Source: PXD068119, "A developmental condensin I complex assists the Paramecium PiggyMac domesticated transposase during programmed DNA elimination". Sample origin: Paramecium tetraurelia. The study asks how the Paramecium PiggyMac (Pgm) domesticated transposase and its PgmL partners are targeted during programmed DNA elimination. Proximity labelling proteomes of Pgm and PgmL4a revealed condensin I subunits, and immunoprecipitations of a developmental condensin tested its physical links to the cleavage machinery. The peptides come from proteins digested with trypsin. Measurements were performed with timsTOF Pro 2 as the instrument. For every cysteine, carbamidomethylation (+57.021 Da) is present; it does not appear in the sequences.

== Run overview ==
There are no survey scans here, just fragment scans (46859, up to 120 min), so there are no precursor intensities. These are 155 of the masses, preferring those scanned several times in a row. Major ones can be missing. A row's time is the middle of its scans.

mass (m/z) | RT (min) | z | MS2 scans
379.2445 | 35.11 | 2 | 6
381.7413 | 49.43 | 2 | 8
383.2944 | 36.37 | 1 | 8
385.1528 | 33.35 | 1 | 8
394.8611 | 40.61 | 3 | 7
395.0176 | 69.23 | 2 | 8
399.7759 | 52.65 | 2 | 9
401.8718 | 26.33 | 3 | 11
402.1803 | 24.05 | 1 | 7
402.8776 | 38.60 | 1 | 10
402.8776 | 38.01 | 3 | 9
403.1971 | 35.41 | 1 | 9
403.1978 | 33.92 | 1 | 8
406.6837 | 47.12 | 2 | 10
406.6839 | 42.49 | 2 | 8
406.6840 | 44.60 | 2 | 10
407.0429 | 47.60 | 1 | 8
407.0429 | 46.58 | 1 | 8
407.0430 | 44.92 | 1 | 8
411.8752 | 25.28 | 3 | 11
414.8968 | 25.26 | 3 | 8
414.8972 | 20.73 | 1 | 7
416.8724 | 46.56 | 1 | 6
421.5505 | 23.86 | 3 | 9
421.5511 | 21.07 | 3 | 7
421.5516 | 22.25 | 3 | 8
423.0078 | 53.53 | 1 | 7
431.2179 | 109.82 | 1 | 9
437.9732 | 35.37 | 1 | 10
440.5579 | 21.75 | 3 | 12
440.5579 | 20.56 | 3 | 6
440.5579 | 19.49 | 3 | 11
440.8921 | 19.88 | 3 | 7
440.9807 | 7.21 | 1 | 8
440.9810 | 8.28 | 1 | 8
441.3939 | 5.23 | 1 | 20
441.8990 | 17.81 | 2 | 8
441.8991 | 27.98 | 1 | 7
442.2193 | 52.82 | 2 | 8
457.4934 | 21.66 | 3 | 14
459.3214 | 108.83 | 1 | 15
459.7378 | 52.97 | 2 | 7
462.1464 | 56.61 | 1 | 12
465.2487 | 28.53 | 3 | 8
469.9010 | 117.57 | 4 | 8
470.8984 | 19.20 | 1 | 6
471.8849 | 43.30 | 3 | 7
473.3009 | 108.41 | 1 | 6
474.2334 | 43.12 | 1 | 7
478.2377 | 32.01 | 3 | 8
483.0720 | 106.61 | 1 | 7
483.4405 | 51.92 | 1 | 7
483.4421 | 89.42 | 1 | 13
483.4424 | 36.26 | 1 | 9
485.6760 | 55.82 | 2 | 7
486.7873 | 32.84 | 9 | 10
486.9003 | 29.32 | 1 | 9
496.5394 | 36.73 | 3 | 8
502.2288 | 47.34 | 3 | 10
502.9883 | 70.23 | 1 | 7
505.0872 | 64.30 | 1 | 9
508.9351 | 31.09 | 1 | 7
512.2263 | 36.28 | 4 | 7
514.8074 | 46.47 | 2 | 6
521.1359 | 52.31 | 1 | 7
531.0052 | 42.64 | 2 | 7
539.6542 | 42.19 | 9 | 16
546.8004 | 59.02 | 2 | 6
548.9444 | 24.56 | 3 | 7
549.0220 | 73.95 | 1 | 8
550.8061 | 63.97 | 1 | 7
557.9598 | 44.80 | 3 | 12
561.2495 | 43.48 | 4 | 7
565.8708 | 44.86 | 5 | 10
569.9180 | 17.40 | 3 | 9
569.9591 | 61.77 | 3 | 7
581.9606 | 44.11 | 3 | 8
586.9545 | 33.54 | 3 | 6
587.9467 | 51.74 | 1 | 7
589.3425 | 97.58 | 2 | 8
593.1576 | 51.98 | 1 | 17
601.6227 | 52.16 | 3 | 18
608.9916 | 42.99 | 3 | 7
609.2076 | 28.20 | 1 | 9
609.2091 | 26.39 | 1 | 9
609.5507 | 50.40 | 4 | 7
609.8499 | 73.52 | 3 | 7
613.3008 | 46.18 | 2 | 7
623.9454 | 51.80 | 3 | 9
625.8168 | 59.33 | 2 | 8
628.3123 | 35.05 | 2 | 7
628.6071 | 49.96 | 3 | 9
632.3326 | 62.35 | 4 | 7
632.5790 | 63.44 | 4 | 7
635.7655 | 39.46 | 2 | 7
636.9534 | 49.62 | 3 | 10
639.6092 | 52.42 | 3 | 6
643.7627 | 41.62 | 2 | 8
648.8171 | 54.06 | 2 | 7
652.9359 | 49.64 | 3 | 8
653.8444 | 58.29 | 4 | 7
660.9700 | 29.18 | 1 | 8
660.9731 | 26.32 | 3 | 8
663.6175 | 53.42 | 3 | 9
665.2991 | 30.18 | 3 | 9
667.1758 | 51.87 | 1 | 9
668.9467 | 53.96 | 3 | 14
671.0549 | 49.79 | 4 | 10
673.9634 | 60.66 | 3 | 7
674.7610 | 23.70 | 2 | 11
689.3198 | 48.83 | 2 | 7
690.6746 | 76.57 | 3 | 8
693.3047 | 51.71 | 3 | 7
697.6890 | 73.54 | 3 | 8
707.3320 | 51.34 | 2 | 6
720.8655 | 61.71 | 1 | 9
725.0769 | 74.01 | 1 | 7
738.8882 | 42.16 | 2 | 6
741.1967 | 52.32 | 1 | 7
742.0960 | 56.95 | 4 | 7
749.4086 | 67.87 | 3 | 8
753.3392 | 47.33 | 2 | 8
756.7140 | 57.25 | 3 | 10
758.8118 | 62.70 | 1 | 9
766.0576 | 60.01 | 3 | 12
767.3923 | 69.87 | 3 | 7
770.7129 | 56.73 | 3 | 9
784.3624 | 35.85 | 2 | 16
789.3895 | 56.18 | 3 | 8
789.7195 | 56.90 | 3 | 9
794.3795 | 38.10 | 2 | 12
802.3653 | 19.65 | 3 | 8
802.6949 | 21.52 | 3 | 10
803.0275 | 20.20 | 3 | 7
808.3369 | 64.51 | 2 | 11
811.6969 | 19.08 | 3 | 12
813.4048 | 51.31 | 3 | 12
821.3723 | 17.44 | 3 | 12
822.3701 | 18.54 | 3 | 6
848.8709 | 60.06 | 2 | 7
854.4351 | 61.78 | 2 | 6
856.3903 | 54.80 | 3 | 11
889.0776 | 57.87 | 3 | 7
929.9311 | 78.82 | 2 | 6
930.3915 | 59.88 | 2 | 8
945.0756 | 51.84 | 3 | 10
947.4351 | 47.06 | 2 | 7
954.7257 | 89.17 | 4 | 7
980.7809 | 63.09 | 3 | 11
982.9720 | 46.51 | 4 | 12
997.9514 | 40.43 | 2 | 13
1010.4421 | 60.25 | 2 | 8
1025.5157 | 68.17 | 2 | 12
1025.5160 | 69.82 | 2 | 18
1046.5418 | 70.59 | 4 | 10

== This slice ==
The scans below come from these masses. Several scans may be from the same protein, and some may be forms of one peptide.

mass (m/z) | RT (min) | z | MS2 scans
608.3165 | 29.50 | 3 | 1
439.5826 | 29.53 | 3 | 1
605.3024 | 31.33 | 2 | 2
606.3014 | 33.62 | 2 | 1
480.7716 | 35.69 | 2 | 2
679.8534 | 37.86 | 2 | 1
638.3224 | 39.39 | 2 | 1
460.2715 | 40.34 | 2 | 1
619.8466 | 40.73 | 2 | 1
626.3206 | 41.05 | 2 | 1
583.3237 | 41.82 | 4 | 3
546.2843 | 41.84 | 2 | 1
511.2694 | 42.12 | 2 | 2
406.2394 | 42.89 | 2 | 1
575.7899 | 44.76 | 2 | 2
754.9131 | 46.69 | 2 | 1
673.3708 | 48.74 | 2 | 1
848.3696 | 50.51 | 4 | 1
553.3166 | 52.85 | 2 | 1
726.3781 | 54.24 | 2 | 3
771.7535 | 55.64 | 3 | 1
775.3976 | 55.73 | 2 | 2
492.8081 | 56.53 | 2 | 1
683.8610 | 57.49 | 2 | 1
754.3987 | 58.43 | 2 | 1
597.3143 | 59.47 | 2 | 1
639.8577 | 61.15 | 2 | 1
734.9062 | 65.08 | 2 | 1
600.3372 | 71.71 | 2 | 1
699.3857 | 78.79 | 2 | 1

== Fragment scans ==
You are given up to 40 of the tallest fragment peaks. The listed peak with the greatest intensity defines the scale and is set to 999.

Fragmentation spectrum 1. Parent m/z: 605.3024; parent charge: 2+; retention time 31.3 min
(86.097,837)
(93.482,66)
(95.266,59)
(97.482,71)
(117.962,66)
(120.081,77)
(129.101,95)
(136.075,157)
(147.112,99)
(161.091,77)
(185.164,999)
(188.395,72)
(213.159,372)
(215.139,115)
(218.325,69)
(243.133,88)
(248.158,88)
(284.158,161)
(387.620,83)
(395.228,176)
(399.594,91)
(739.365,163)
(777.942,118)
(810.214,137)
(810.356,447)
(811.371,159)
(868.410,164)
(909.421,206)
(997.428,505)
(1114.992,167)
Peak assignments:
| m/z | ion |
|---|---|
| 185.164 | a(2) |
| 86.097 | Imm-L/I |
| 997.428 | y(8) |
| 213.159 | b(2) |
| 395.228 | y(3) |
| 868.410 | y(7) |
| 739.365 | y(6) |
| 215.139 | int(LE-CO) |
| 147.112 | y(1) |
| 129.101 | y(1)-H2O |
| 248.158 | y(2) |
| 243.133 | int(LE) |
| 120.081 | Imm-F |
ID: VLEENTEFTK [0.99]
Source protein: Protein kinase domain-containing protein (GSPATT00034577001, A0C2T2)

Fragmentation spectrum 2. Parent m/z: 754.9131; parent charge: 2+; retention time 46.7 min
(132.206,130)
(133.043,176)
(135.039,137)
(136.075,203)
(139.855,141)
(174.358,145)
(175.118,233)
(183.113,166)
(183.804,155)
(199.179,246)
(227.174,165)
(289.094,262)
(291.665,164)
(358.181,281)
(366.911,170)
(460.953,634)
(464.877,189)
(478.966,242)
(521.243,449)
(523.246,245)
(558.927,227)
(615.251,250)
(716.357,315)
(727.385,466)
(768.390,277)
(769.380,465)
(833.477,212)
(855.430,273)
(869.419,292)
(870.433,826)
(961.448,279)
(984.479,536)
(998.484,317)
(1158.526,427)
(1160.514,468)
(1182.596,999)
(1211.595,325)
Peak assignments:
| m/z | ion |
|---|---|
| 984.479 | y(9) |
| 727.385 | y(7) |
| 1211.595 | y(11) |
| 855.430 | y(8) |
| 199.179 | a(2) |
| 175.118 | y(1) |
| 227.174 | b(2) |
ID: ILANLEQGGNPINR [0.90]
Source protein: NADP-dependent oxidoreductase domain-containing protein (GSPATT00021414001, A0DXM3)

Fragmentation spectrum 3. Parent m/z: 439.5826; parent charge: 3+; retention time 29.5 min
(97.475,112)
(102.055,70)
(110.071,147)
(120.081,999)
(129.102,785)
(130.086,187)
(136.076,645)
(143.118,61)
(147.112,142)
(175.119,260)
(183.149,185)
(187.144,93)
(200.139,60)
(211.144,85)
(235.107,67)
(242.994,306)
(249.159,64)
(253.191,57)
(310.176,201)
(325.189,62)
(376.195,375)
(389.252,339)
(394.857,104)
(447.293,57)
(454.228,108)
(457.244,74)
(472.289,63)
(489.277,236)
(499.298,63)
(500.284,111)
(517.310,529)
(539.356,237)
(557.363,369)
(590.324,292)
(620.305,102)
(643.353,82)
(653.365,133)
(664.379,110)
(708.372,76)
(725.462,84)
Peak assignments:
| m/z | ion |
|---|---|
| 120.081 | Imm-F |
| 517.310 | y(4) |
| 389.252 | y(3) |
| 175.119 | y(1) |
| 653.365 | b(6) |
| 500.284 | y(4)-NH3 |
| 664.379 | y(5) |
| 454.228 | int(PINE) |
| 102.055 | Imm-E |
| 499.298 | y(4)-H2O |
| 325.189 | int(PIN) |
| 200.139 | b(2) |
ID: AKPINEFQTIR [0.99]
Source protein: PiggyBac transposable element-derived protein domain-containing protein (GSPATT00004877001, A0BIY7)

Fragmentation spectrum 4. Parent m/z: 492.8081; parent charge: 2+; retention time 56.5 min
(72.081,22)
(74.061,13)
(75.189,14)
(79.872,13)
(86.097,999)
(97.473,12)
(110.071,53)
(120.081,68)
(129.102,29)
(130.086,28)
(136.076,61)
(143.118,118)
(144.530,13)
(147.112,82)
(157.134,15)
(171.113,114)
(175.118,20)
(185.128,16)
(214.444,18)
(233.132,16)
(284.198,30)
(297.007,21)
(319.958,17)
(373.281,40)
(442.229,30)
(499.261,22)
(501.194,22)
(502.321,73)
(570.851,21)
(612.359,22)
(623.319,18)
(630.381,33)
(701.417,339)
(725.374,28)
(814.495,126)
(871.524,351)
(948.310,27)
Peak assignments:
| m/z | ion |
|---|---|
| 86.097 | Imm-L/I |
| 871.524 | y(8) |
| 701.417 | y(6) |
| 814.495 | y(7) |
| 143.118 | a(2) |
| 171.113 | b(2) |
| 147.112 | y(1) |
| 502.321 | y(4) |
| 373.281 | y(3) |
| 630.381 | y(5) |
| 442.229 | int(LAQE) |
| 284.198 | b(3) |
| 129.102 | y(1)-H2O |
| 130.086 | y(1)-NH3 |
| 185.128 | int(LA) |
| 157.134 | int(LA-CO) |
ID: LGLAQELLK [0.99]
Source protein: PiggyBac transposable element-derived protein domain-containing protein (GSPATT00004877001, A0BIY7)

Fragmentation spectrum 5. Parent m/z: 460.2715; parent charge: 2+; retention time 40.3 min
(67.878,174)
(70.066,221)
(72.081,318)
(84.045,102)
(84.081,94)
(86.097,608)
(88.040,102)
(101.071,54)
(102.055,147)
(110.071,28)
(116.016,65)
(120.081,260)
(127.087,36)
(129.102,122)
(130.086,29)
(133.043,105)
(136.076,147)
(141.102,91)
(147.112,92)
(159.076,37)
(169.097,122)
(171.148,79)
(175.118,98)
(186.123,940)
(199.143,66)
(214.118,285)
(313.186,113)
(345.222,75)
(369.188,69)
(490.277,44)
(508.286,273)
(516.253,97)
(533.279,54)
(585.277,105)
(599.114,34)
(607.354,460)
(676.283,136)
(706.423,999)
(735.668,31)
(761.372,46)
Peak assignments:
| m/z | ion |
|---|---|
| 706.423 | y(6) |
| 186.123 | a(2) |
| 86.097 | Imm-L/I |
| 607.354 | y(5) |
| 72.081 | Imm-V |
| 214.118 | b(2) |
| 508.286 | y(4) |
| 136.076 | Imm-Y |
| 313.186 | b(3) |
| 175.118 | y(1) |
| 171.148 | int(VV-CO) |
| 345.222 | y(3) |
| 199.143 | int(VV) |
| 490.277 | y(4)-H2O |
ID: NVVVYGLR [0.99]
Source protein: 40S ribosomal protein S24 (GSPATT00032798001, A0BWM9)

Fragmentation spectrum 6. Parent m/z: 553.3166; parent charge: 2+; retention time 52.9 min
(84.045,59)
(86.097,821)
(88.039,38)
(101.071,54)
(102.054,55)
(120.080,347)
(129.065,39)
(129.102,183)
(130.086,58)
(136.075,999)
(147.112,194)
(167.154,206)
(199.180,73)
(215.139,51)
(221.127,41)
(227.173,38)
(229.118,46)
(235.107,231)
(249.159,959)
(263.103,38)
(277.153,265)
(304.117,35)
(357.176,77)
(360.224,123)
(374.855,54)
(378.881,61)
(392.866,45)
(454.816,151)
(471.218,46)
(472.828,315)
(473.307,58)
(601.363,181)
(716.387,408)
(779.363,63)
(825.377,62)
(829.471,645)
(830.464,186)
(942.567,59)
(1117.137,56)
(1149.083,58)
Peak assignments:
| m/z | ion |
|---|---|
| 136.075 | Imm-Y |
| 249.159 | a(2) |
| 86.097 | Imm-L/I |
| 829.471 | y(7) |
| 716.387 | y(6) |
| 277.153 | b(2) |
| 147.112 | y(1) |
| 129.102 | y(1)-H2O |
| 601.363 | y(5) |
| 360.224 | y(3) |
| 357.176 | int(IDQ) |
| 199.180 | int(LI-CO) |
| 84.045 | Imm-Q-NH3 |
| 942.567 | y(8) |
| 473.307 | y(4) |
| 130.086 | y(1)-NH3 |
| 101.071 | Imm-Q |
| 229.118 | int(ID) |
| 471.218 | int(DQIN) |
| 227.173 | int(LI) |
| 88.039 | Imm-D |
ID: YLIDQINVK [0.99]
Source protein: PiggyBac transposable element-derived protein domain-containing protein (GSPATT00004877001, A0BIY7)

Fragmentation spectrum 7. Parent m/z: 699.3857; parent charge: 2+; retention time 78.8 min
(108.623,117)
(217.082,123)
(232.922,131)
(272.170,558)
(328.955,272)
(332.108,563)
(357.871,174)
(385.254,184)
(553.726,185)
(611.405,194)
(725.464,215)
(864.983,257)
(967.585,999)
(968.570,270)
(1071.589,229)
Peak assignments:
| m/z | ion |
|---|---|
| 967.585 | y(8) |
| 332.108 | b(3) |
| 272.170 | y(2) |
| 725.464 | y(6) |
| 385.254 | y(3) |
| 217.082 | b(2) |
ID: SEDVIENLLIPR [0.99]
Source protein: Uncharacterized protein (GSPATT00034383001, A0C289)

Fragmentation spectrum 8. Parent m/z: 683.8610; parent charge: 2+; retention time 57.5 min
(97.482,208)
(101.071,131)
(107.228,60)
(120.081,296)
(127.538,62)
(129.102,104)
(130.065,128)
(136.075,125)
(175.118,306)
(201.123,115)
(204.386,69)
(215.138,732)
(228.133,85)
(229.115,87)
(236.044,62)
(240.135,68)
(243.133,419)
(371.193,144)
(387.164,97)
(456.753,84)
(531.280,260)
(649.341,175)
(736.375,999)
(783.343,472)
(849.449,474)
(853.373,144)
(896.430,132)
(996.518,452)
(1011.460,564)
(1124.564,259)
Peak assignments:
| m/z | ion |
|---|---|
| 736.375 | y(6) |
| 215.138 | a(2) |
| 849.449 | y(7) |
| 996.518 | y(8) |
| 243.133 | b(2) |
| 175.118 | y(1) |
| 120.081 | Imm-F |
| 1124.564 | y(9) |
| 649.341 | y(5) |
| 371.193 | b(3) |
| 101.071 | Imm-Q |
| 201.123 | int(LS) |
ID: IEQFLSFQAQR [0.99]
Source protein: Uncharacterized protein (GSPATT00021675001, A0DZP0)

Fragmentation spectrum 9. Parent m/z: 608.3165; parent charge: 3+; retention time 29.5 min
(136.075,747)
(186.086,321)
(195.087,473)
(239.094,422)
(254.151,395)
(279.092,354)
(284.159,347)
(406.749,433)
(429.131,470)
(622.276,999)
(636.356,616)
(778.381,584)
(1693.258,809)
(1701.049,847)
Peak assignments:
| m/z | ion |
|---|---|
| 136.075 | Imm-Y |
| 186.086 | b(2) |
ID: NAHDIYKVKSYEIN[Deamidated]K [0.20]; or N[Deamidated]AHDIYKVKSYEINK [0.15]
Source protein: Protein kinase domain-containing protein (GSPATT00034577001, A0C2T2), if the peptide is right

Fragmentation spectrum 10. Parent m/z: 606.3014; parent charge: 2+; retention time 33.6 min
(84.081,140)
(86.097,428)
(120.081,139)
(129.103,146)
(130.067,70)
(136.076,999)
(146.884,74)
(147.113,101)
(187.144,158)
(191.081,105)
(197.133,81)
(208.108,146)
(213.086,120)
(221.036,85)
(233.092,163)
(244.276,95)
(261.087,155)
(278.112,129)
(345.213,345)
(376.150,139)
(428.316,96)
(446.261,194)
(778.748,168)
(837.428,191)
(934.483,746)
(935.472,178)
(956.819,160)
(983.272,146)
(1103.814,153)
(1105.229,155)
Peak assignments:
| m/z | ion |
|---|---|
| 136.076 | Imm-Y |
| 934.483 | y(8) |
| 86.097 | Imm-L/I |
| 345.213 | y(3) |
| 446.261 | y(4) |
| 837.428 | y(7) |
| 261.087 | b(2)-NH3 |
| 129.103 | y(1)-H2O |
| 84.081 | Imm-K-NH3 |
| 376.150 | int(PDY) |
| 278.112 | b(2) |
| 213.086 | int(PD) |
| 147.113 | y(1) |
ID: YNPDYITPTK [0.50]; or YNPDYLTPTK [0.50]
Source protein: Uncharacterized protein (GSPATT00016816001, A0DHB2)

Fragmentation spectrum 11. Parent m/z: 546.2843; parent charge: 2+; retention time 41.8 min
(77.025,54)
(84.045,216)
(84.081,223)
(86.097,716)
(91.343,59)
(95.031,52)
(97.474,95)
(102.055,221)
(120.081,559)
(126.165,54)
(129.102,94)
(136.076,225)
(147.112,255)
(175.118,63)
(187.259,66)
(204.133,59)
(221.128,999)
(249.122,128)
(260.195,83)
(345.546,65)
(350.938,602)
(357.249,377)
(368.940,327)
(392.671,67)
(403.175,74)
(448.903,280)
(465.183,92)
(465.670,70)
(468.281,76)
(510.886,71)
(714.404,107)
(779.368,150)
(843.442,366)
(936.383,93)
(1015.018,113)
Peak assignments:
| m/z | ion |
|---|---|
| 221.128 | a(2) |
| 86.097 | Imm-L/I |
| 120.081 | Imm-F |
| 357.249 | y(3) |
| 843.442 | y(7) |
| 147.112 | y(1) |
| 84.081 | Imm-K-NH3 |
| 102.055 | Imm-E |
| 84.045 | Imm-E-H2O |
| 249.122 | b(2) |
| 714.404 | y(6) |
| 129.102 | y(1)-H2O |
| 260.195 | y(2) |
| 468.281 | y(4)-H2O |
ID: TFEEVEPLK [0.99]
Source protein: U2A'/phosphoprotein 32 family A C-terminal domain-containing protein (GSPATT00007551001, A0CH44)

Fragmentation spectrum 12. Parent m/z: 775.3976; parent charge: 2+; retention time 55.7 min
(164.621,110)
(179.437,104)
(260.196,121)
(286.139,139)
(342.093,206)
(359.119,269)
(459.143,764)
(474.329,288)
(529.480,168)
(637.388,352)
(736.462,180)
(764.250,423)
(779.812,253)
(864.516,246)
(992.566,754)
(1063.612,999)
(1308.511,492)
Peak assignments:
| m/z | ion |
|---|---|
| 1063.612 | y(9) |
| 992.566 | y(8) |
| 637.388 | y(5) |
| 474.329 | y(4) |
| 359.119 | b(3) |
| 864.516 | y(7) |
| 342.093 | b(3)-NH3 |
| 736.462 | y(6) |
| 260.196 | y(2) |
ID: NDEQAQQVYTLLK [0.99]
Source protein: Glycylpeptide N-tetradecanoyltransferase (GSPATT00003022001, A0DYD7)

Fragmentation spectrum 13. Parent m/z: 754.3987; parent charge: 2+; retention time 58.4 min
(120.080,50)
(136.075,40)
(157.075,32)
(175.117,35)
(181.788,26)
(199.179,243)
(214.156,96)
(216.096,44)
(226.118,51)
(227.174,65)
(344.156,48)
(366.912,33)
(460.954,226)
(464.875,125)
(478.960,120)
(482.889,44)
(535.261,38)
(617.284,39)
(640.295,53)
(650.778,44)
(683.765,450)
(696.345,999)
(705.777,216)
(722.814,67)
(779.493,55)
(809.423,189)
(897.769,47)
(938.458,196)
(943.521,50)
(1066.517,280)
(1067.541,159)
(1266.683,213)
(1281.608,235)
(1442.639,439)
Peak assignments:
| m/z | ion |
|---|---|
| 696.345 | y(5) |
| 1066.517 | y(8) |
| 199.179 | a(2) |
| 1281.608 | y(10) |
| 938.458 | y(7) |
| 809.423 | y(6) |
| 227.174 | b(2) |
| 120.080 | Imm-F |
| 344.156 | int(SQQ) |
| 216.096 | int(SQ) |
| 136.075 | Imm-Y |
| 175.117 | y(1) |
ID: LISQQEIPNFYR [0.99]
Source protein: PX domain-containing protein (GSPATT00031564001, A0BS16)

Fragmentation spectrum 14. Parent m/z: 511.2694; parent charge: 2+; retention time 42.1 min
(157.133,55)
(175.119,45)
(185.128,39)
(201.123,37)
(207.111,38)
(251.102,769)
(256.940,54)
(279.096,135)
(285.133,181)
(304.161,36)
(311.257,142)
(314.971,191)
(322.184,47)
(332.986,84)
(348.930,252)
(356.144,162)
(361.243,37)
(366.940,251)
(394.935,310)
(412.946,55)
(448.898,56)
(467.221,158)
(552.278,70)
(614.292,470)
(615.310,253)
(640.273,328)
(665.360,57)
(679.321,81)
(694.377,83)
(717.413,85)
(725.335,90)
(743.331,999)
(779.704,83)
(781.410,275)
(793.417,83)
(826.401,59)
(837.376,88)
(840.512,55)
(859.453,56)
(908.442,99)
Peak assignments:
| m/z | ion |
|---|---|
| 908.442 | y(7) |
| 793.417 | y(6) |
| 552.278 | y(4) |
| 665.360 | y(5) |
| 322.184 | y(2) |
| 175.119 | y(1) |
| 201.123 | a(2) |
ID: IDQLTEFR [0.90]
Source protein: Trichocyst matrix protein (GSPATT00019331001, A0DRE7)
Probably co-isolated: FHPEEISSM[Oxidation]VLTK, charge 3, m/z 511.93; its peaks: b(2) 285.133, y(3) 361.243, b(5) 640.273, y(6) 694.377, y(7) 781.410

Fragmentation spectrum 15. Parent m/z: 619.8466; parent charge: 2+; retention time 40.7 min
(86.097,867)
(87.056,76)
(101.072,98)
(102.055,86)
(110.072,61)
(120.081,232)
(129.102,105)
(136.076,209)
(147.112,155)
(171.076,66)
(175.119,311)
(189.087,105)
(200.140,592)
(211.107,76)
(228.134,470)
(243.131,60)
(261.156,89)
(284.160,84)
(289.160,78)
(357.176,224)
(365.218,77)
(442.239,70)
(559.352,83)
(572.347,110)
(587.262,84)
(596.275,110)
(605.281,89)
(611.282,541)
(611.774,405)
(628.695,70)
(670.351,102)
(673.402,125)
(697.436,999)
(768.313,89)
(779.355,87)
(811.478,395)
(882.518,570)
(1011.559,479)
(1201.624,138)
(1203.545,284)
Peak assignments:
| m/z | ion |
|---|---|
| 697.436 | y(6) |
| 86.097 | Imm-L/I |
| 200.140 | a(2) |
| 882.518 | y(8) |
| 1011.559 | y(9) |
| 228.134 | b(2) |
| 811.478 | y(7) |
| 175.119 | y(1) |
| 357.176 | b(3) |
| 102.055 | Imm-E |
| 289.160 | y(2) |
| 211.107 | b(2)-NH3 |
| 87.056 | a(1) |
| 243.131 | int(LE) |
ID: NLEANPIVVNR [0.99]
Source protein: Protein kinase domain-containing protein (GSPATT00034577001, A0C2T2)

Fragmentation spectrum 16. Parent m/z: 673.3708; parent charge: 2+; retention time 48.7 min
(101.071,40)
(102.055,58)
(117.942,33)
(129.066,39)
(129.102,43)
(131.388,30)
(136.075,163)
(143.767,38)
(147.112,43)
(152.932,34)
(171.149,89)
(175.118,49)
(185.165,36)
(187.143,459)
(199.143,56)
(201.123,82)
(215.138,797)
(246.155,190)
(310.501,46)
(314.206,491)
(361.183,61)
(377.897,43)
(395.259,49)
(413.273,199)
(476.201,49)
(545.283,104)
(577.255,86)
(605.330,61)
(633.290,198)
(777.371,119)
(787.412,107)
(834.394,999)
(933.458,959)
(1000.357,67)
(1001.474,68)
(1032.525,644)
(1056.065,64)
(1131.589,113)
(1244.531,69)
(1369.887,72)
Peak assignments:
| m/z | ion |
|---|---|
| 834.394 | y(8) |
| 933.458 | y(9) |
| 215.138 | b(2) |
| 1032.525 | y(10) |
| 314.206 | b(3) |
| 187.143 | a(2) |
| 413.273 | b(4) |
| 246.155 | y(2) |
| 777.371 | y(7) |
| 1131.589 | y(11) |
| 171.149 | int(VV-CO) |
| 577.255 | y(5) |
| 201.123 | int(TV) |
| 361.183 | y(3) |
| 199.143 | int(VV) |
| 175.118 | y(1) |
| 395.259 | b(4)-H2O |
ID: TLVVVGTVTDDAR [0.99]
Source protein: Large ribosomal subunit protein uL15/eL18 domain-containing protein (GSPATT00033257001, A0BXY7)

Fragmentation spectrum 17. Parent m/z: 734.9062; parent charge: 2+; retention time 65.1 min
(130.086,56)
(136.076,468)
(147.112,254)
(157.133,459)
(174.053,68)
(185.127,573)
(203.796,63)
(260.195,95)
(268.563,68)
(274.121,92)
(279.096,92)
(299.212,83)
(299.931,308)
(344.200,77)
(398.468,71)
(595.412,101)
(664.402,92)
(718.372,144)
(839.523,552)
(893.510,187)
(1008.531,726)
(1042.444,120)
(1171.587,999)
Peak assignments:
| m/z | ion |
|---|---|
| 1171.587 | y(9) |
| 1008.531 | y(8) |
| 185.127 | b(2) |
| 136.076 | Imm-Y |
| 157.133 | a(2) |
| 147.112 | y(1) |
| 893.510 | y(7) |
| 260.195 | y(2) |
| 664.402 | y(5) |
| 279.096 | int(YD) |
| 130.086 | y(1)-NH3 |
ID: ALIYDTQQYLLK [0.99]
Source protein: 40S ribosomal protein S24 (GSPATT00032798001, A0BWM9)

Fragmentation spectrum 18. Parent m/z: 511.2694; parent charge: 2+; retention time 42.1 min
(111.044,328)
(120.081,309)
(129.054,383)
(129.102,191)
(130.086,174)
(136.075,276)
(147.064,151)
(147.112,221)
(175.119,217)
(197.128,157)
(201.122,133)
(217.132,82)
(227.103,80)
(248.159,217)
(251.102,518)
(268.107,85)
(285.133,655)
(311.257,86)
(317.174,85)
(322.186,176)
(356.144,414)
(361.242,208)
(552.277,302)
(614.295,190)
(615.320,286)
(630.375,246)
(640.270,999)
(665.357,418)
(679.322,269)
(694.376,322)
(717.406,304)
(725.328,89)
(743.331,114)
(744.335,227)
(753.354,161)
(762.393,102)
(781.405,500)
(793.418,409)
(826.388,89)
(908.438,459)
The same precursor as scan 14 and at about the same time. Shared peaks include that scan's y(1), y(2), y(4), y(5), y(6) and y(7).
Peak assignments:
| m/z | ion |
|---|---|
| 908.438 | y(7) |
| 665.357 | y(5) |
| 793.418 | y(6) |
| 120.081 | Imm-F |
| 552.277 | y(4) |
| 175.119 | y(1) |
| 322.186 | y(2) |
| 201.122 | a(2) |
ID: IDQLTEFR [0.99]
Source protein: Trichocyst matrix protein (GSPATT00019331001, A0DRE7)
Probably co-isolated: FHPEEISSM[Oxidation]VLTK, charge 3, m/z 511.93; its peaks: y(1) 147.112, y(2) 248.159, b(2) 285.133, y(3) 361.242, b(5) 640.270, y(6) 694.376, b(6) 753.354, y(7) 781.405

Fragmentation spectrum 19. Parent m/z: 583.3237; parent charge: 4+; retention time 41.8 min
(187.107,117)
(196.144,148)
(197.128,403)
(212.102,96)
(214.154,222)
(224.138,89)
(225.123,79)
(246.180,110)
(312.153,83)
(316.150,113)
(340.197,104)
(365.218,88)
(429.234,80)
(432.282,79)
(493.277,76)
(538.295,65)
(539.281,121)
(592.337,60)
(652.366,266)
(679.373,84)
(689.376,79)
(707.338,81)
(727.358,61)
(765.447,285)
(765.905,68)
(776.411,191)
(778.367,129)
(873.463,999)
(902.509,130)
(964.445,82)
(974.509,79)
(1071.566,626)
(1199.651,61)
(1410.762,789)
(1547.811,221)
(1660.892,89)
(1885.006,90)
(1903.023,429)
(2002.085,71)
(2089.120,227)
Peak assignments:
| m/z | ion |
|---|---|
| 873.463 | y(8) |
| 1410.762 | y(13) |
| 1071.566 | y(10) |
| 1903.023 | y(17) |
| 765.447 | b(7)-H2O |
| 652.366 | b(6)-H2O |
| 2089.120 | y(19) |
| 214.154 | a(2) |
| 1547.811 | y(14) |
| 776.411 | y(7) |
| 902.509 | b(8)-H2O |
| 539.281 | b(5)-H2O |
| 187.107 | int(SV) |
| 316.150 | int(SVE) |
| 246.180 | y(2) |
| 340.197 | int(PNK) |
| 212.102 | int(PN) |
| 1885.006 | y(17)-H2O |
| 1660.892 | y(15) |
| 224.138 | b(2)-H2O |
| 312.153 | b(3)-NH3 |
| 429.234 | int(LSVE) |
| 225.123 | b(2)-NH3 |
| 689.376 | y(6) |
| 432.282 | y(4) |
| 974.509 | y(9) |
| 493.277 | int(ELLH) |
| 2002.085 | y(18) |
| 538.295 | int(PNKPT) |
| 1199.651 | y(11) |
ID: QLSVELLHPNKPTPSQESVVK [0.99]
Source protein: 40S ribosomal protein S24 (GSPATT00032798001, A0BWM9)

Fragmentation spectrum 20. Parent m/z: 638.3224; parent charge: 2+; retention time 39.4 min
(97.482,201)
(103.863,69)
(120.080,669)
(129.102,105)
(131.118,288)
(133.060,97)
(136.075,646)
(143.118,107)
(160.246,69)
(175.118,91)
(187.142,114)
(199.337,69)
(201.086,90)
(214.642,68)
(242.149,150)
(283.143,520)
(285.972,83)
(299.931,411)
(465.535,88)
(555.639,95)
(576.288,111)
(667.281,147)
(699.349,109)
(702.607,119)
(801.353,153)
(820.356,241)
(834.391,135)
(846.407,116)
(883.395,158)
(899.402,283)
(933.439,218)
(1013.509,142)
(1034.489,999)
Peak assignments:
| m/z | ion |
|---|---|
| 1034.489 | y(8) |
| 820.356 | y(6) |
| 933.439 | y(7) |
| 242.149 | b(2) |
| 576.288 | y(4) |
| 175.118 | y(1) |
ID: IQTIEDLQCR [0.99]
Source protein: Uncharacterized protein (GSPATT00011451001, A0CYI4)

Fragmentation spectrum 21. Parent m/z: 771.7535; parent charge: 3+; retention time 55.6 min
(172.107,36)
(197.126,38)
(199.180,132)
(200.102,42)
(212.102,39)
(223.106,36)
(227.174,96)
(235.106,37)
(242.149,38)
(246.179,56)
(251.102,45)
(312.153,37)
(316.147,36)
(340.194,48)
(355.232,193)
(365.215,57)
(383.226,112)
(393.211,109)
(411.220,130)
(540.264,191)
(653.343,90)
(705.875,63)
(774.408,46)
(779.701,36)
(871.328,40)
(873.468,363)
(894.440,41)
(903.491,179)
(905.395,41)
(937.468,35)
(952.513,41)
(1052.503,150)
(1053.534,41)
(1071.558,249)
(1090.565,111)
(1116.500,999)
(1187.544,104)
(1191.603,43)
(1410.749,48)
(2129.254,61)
Relative to scan 19, the neutral mass is about 17.03 Da lighter. Recurring here: scan 19's y(2), y(8), y(10) and y(13).
Peak assignments:
| m/z | ion |
|---|---|
| 873.468 | y(8) |
| 1071.558 | y(10) |
| 540.264 | b(5) |
| 903.491 | b(8) |
| 411.220 | b(4) |
| 383.226 | a(4) |
| 393.211 | b(4)-H2O |
| 653.343 | b(6) |
| 705.875 | y(13)^2 |
| 246.179 | y(2) |
| 1410.749 | y(13) |
| 340.194 | int(PNK) |
| 774.408 | y(14)^2 |
| 1053.534 | y(10)-H2O |
| 197.126 | a(2) |
| 312.153 | b(3) |
| 316.147 | int(SVE) |
ID: [Gln->pyro-Glu]-QLSVELLHPNKPTPSQESVVK [0.90]
Source protein: 40S ribosomal protein S24 (GSPATT00032798001, A0BWM9)

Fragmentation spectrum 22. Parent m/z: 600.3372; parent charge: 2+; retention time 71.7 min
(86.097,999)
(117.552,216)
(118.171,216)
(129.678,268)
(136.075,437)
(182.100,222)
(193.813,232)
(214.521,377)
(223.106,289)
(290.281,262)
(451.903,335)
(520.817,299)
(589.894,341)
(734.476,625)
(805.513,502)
Peak assignments:
| m/z | ion |
|---|---|
| 86.097 | Imm-L/I |
| 734.476 | y(6) |
| 805.513 | y(7) |
| 136.075 | Imm-Y |
ID: GSSYATLFLLK [0.60]
Source protein: Uncharacterized mitochondrial protein ORF1 (P15603), if the peptide is right

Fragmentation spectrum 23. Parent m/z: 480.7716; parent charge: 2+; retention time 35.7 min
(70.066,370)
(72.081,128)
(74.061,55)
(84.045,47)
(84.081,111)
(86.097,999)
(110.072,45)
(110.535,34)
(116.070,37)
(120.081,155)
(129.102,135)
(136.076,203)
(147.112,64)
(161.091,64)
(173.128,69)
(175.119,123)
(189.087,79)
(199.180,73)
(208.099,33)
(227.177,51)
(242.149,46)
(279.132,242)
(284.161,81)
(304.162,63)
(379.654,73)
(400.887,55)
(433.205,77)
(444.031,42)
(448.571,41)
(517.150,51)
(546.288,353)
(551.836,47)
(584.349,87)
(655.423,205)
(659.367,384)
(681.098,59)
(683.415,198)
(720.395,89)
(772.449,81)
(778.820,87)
Peak assignments:
| m/z | ion |
|---|---|
| 86.097 | Imm-L/I |
| 659.367 | y(5) |
| 546.288 | y(4) |
| 175.119 | y(1) |
| 284.161 | b(3)-H2O |
| 772.449 | y(6) |
| 189.087 | b(2) |
| 433.205 | y(3) |
| 199.180 | int(IL-CO) |
| 161.091 | a(2) |
| 304.162 | y(2) |
| 74.061 | a(1) |
| 227.177 | int(IL) |
| 84.045 | Imm-E-H2O |
ID: TSILIEER [0.99]
Source protein: Chromosome undetermined scaffold_124, whole genome shotgun sequence (GSPATT00025377001, A0BS08)

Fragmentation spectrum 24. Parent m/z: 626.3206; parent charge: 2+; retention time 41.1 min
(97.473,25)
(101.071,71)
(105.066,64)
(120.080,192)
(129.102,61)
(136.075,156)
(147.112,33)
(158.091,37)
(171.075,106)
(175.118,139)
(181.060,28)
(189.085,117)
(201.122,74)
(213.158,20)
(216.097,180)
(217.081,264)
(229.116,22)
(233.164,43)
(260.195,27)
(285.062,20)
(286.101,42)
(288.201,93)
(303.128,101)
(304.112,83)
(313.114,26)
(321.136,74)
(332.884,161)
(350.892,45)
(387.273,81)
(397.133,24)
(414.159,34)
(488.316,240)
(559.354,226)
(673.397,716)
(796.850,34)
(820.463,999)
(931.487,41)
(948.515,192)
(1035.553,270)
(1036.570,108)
Peak assignments:
| m/z | ion |
|---|---|
| 820.463 | y(7) |
| 673.397 | y(6) |
| 1035.553 | y(9) |
| 217.081 | b(2) |
| 488.316 | y(4) |
| 559.354 | y(5) |
| 948.515 | y(8) |
| 120.080 | Imm-F |
| 216.097 | int(SQ) |
| 175.118 | y(1) |
| 189.085 | a(2) |
| 288.201 | y(2) |
| 304.112 | b(3) |
| 387.273 | y(3) |
| 201.122 | int(TV) |
| 101.071 | Imm-Q |
| 286.101 | b(3)-H2O |
| 931.487 | y(8)-NH3 |
| 158.091 | y(1)-NH3 |
| 414.159 | b(4)-H2O |
| 213.158 | int(VL) |
ID: TDSQFNATVLR [0.99]
Source protein: Large ribosomal subunit protein uL15/eL18 domain-containing protein (GSPATT00033257001, A0BXY7)

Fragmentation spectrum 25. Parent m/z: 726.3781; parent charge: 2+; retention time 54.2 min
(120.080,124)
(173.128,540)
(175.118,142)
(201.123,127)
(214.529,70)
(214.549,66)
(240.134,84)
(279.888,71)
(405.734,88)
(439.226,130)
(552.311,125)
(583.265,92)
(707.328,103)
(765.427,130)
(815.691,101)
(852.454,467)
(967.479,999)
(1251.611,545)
Peak assignments:
| m/z | ion |
|---|---|
| 967.479 | y(8) |
| 1251.611 | y(11) |
| 173.128 | a(2) |
| 852.454 | y(7) |
| 175.118 | y(1) |
| 765.427 | y(6) |
| 439.226 | y(3) |
| 201.123 | b(2) |
| 552.311 | y(4) |
| 583.265 | b(6)-NH3 |
| 240.134 | b(3)-H2O |
ID: SLGNLDSNVITYR [0.99]
Source protein: PX domain-containing protein (GSPATT00031564001, A0BS16)

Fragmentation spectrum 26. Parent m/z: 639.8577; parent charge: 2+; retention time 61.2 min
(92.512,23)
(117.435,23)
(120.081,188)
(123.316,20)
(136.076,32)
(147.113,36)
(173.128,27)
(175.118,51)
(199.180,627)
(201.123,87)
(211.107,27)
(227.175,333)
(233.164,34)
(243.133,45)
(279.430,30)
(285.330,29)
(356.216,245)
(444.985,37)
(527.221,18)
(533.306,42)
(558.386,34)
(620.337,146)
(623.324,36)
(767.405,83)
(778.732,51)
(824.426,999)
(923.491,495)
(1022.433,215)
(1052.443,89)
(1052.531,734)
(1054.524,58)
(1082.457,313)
Peak assignments:
| m/z | ion |
|---|---|
| 824.426 | y(8) |
| 1052.531 | y(10) |
| 199.180 | a(2) |
| 923.491 | y(9) |
| 227.175 | b(2) |
| 356.216 | b(3) |
| 120.081 | Imm-F |
| 620.337 | y(6) |
| 201.123 | int(SL) |
| 767.405 | y(7) |
| 175.118 | y(1) |
| 243.133 | int(IE) |
| 533.306 | y(5) |
| 173.128 | int(SL-CO) |
ID: LIEVGFSSLSAR [0.99]
Source protein: Glycylpeptide N-tetradecanoyltransferase (GSPATT00003022001, A0DYD7)

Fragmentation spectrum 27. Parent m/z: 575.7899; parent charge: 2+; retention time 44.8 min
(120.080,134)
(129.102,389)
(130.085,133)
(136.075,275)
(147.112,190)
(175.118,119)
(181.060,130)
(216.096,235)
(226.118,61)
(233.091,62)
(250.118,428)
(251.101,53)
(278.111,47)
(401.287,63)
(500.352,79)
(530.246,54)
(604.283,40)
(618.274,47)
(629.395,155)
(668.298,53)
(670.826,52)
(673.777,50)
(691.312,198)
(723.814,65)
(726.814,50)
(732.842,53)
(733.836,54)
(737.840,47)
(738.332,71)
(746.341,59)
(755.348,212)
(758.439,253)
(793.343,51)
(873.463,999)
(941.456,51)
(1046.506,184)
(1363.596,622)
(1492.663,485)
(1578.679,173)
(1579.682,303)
Peak assignments:
| m/z | ion |
|---|---|
| 873.463 | y(7) |
| 250.118 | a(2) |
| 136.075 | Imm-Y |
| 758.439 | y(6) |
| 629.395 | y(5) |
| 175.118 | y(1) |
| 500.352 | y(4) |
| 401.287 | y(3) |
| 278.111 | b(2) |
ID: NYDEEVLIR [0.99]
Source protein: Uncharacterized protein (GSPATT00034383001, A0C289)

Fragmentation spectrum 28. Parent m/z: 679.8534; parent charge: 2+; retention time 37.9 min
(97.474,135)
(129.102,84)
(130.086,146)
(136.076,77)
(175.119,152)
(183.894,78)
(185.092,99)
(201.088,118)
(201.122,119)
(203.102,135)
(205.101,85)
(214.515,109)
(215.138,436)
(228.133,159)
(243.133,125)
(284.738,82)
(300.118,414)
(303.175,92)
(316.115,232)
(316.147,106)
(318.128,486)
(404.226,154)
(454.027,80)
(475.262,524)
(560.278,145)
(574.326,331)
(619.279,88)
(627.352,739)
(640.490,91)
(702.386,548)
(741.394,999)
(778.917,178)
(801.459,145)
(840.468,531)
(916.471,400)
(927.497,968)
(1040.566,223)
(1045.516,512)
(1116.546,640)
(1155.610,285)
Peak assignments:
| m/z | ion |
|---|---|
| 1116.546 | y(10) |
| 702.386 | y(6) |
| 475.262 | y(4) |
| 1045.516 | y(9) |
| 215.138 | a(2) |
| 916.471 | y(8) |
| 574.326 | y(5) |
| 316.115 | int(AED) |
| 404.226 | y(3) |
| 175.119 | y(1) |
| 801.459 | y(7) |
| 243.133 | b(2) |
| 303.175 | y(2) |
ID: ELAEDVQVATQR [0.90]
Source protein: Proteasome alpha-type subunits domain-containing protein (GSPATT00036491001, A0CA94)
Probably co-isolated: TTDLSVNPNLQR, charge 2, m/z 679.36; its peaks: b(2) 203.102, b(3) 318.128, y(5) 627.352, y(6) 741.394, y(7) 840.468, y(8) 927.497, y(10) 1155.610

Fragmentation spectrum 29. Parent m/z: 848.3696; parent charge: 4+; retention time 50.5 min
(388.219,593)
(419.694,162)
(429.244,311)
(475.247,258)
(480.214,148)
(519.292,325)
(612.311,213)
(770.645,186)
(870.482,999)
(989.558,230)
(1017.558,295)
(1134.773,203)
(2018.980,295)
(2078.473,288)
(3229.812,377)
Peak assignments:
| m/z | ion |
|---|---|
| 870.482 | b(8) |
| 388.219 | y(4) |
| 519.292 | int(PPPLN) |
| 1017.558 | b(9) |
| 475.247 | y(5) |
| 989.558 | a(9) |
| 612.311 | y(6) |
ID: ITHPPPLNFPDSEDTDDTDTYQ[Deamidated]DYHSPSGK [0.55]
Source protein: Uncharacterized protein (GSPATT00016816001, A0DHB2), if the peptide is right

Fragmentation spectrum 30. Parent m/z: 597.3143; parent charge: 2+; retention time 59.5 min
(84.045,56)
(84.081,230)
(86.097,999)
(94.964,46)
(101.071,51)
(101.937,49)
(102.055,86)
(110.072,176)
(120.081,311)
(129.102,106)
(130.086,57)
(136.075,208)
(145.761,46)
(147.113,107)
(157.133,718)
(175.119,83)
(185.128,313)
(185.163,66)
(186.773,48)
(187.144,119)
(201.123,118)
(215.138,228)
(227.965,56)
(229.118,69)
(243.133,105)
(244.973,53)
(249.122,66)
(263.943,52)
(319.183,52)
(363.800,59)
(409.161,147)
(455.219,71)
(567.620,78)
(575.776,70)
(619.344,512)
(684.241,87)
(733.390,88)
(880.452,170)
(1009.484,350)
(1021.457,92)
Peak assignments:
| m/z | ion |
|---|---|
| 86.097 | Imm-L/I |
| 157.133 | a(2) |
| 619.344 | y(5) |
| 1009.484 | y(8) |
| 185.128 | b(2) |
| 120.081 | Imm-F |
| 84.081 | Imm-K-NH3 |
| 215.138 | int(LE-CO) |
| 880.452 | y(7) |
| 147.113 | y(1) |
| 129.102 | y(1)-H2O |
| 243.133 | int(LE) |
| 733.390 | y(6) |
| 102.055 | Imm-E |
| 130.086 | y(1)-NH3 |
| 84.045 | Imm-E-H2O |
ID: ALEFNPEFVK [0.99]
Source protein: Uncharacterized protein (GSPATT00001256001, A0CW87)

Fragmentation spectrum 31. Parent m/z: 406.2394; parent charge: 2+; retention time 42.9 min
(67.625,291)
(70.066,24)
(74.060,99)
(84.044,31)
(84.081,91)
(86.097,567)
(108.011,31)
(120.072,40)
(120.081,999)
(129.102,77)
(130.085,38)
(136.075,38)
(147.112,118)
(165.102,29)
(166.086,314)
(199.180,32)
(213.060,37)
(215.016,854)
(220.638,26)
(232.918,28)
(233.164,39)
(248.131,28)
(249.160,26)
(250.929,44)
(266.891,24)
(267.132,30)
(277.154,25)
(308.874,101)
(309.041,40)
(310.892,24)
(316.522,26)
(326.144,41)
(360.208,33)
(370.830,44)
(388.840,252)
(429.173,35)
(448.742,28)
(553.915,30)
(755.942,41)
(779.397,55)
Peak assignments: no ion series assigned
ID: unidentified

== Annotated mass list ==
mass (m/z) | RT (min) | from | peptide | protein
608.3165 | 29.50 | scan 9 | NAHDIYKVKSYEIN[Deamidated]K (only a guess) | Protein kinase domain-containing protein (A0C2T2), if the peptide is right
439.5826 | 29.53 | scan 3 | AKPINEFQTIR | PiggyBac transposable element-derived protein domain-containing protein (A0BIY7)
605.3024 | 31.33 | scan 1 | VLEENTEFTK | Protein kinase domain-containing protein (A0C2T2)
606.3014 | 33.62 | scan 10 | YNPDYITPTK (I or L uncertain) | Uncharacterized protein (A0DHB2)
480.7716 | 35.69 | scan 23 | TSILIEER | Chromosome undetermined scaffold_124, whole genome shotgun sequence (A0BS08)
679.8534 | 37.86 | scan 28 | ELAEDVQVATQR | Proteasome alpha-type subunits domain-containing protein (A0CA94)
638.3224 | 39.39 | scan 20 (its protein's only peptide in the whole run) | IQTIEDLQCR | Uncharacterized protein (A0CYI4) (rests on one peptide)
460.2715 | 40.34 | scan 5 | NVVVYGLR | 40S ribosomal protein S24 (A0BWM9)
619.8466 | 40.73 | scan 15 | NLEANPIVVNR | Protein kinase domain-containing protein (A0C2T2)
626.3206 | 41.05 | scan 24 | TDSQFNATVLR | Large ribosomal subunit protein uL15/eL18 domain-containing protein (A0BXY7)
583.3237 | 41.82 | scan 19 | QLSVELLHPNKPTPSQESVVK | 40S ribosomal protein S24 (A0BWM9)
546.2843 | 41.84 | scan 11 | TFEEVEPLK | U2A'/phosphoprotein 32 family A C-terminal domain-containing protein (A0CH44)
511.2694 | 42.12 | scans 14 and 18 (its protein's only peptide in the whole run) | IDQLTEFR | Trichocyst matrix protein (A0DRE7) (rests on one peptide)
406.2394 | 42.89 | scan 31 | unlabelled | -
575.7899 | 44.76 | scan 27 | NYDEEVLIR | Uncharacterized protein (A0C289)
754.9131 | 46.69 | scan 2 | ILANLEQGGNPINR | NADP-dependent oxidoreductase domain-containing protein (A0DXM3)
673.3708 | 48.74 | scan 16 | TLVVVGTVTDDAR | Large ribosomal subunit protein uL15/eL18 domain-containing protein (A0BXY7)
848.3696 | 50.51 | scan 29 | ITHPPPLNFPDSEDTDDTDTYQ[Deamidated]DYHSPSGK (uncertain) | Uncharacterized protein (A0DHB2), if the peptide is right
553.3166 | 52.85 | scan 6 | YLIDQINVK | PiggyBac transposable element-derived protein domain-containing protein (A0BIY7)
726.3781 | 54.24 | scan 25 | SLGNLDSNVITYR | PX domain-containing protein (A0BS16)
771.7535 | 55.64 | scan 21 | [Gln->pyro-Glu]-QLSVELLHPNKPTPSQESVVK | 40S ribosomal protein S24 (A0BWM9)
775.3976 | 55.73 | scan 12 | NDEQAQQVYTLLK | Glycylpeptide N-tetradecanoyltransferase (A0DYD7)
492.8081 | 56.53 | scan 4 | LGLAQELLK | PiggyBac transposable element-derived protein domain-containing protein (A0BIY7)
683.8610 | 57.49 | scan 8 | IEQFLSFQAQR | Uncharacterized protein (A0DZP0)
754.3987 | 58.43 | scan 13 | LISQQEIPNFYR | PX domain-containing protein (A0BS16)
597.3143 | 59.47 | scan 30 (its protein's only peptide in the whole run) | ALEFNPEFVK | Uncharacterized protein (A0CW87) (rests on one peptide)
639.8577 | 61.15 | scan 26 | LIEVGFSSLSAR | Glycylpeptide N-tetradecanoyltransferase (A0DYD7)
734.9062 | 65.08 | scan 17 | ALIYDTQQYLLK | 40S ribosomal protein S24 (A0BWM9)
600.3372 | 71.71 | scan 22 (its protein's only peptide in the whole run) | GSSYATLFLLK (uncertain) | Uncharacterized mitochondrial protein ORF1 (P15603), if the peptide is right (rests on one peptide)
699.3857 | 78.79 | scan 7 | SEDVIENLLIPR | Uncharacterized protein (A0C289)

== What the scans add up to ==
- Scans 1 and 15: 2 peptides of Protein kinase domain-containing protein (GSPATT00034577001, A0C2T2). These scans cover residues 165-174 and 228-238 of its 601 residues. Scan 9 may belong here too.
- Scans 3, 4 and 6: 3 peptides of PiggyBac transposable element-derived protein domain-containing protein (GSPATT00004877001, A0BIY7). These scans cover residues 100-108, 193-203 and 414-422 of its 578 residues.
- Scans 5, 17, 19 and 21: 3 peptides of 40S ribosomal protein S24 (GSPATT00032798001, A0BWM9). These scans cover residues 53-73, 85-92 and 104-115 of its 182 residues.
- Scans 7 and 27: 2 peptides of Uncharacterized protein (GSPATT00034383001, A0C289). These scans cover residues 108-119 and 140-148 of its 359 residues.
- Scans 12 and 26: 2 peptides of Glycylpeptide N-tetradecanoyltransferase (GSPATT00003022001, A0DYD7). These scans cover residues 102-114 and 243-254 of its 435 residues.
- Scans 13 and 25: 2 peptides of PX domain-containing protein (GSPATT00031564001, A0BS16). These scans cover residues 67-79 and 311-322 of its 357 residues.
- Scans 16 and 24: 2 peptides of Large ribosomal subunit protein uL15/eL18 domain-containing protein (GSPATT00033257001, A0BXY7). These scans cover residues 255-265 and 295-307 of its 393 residues.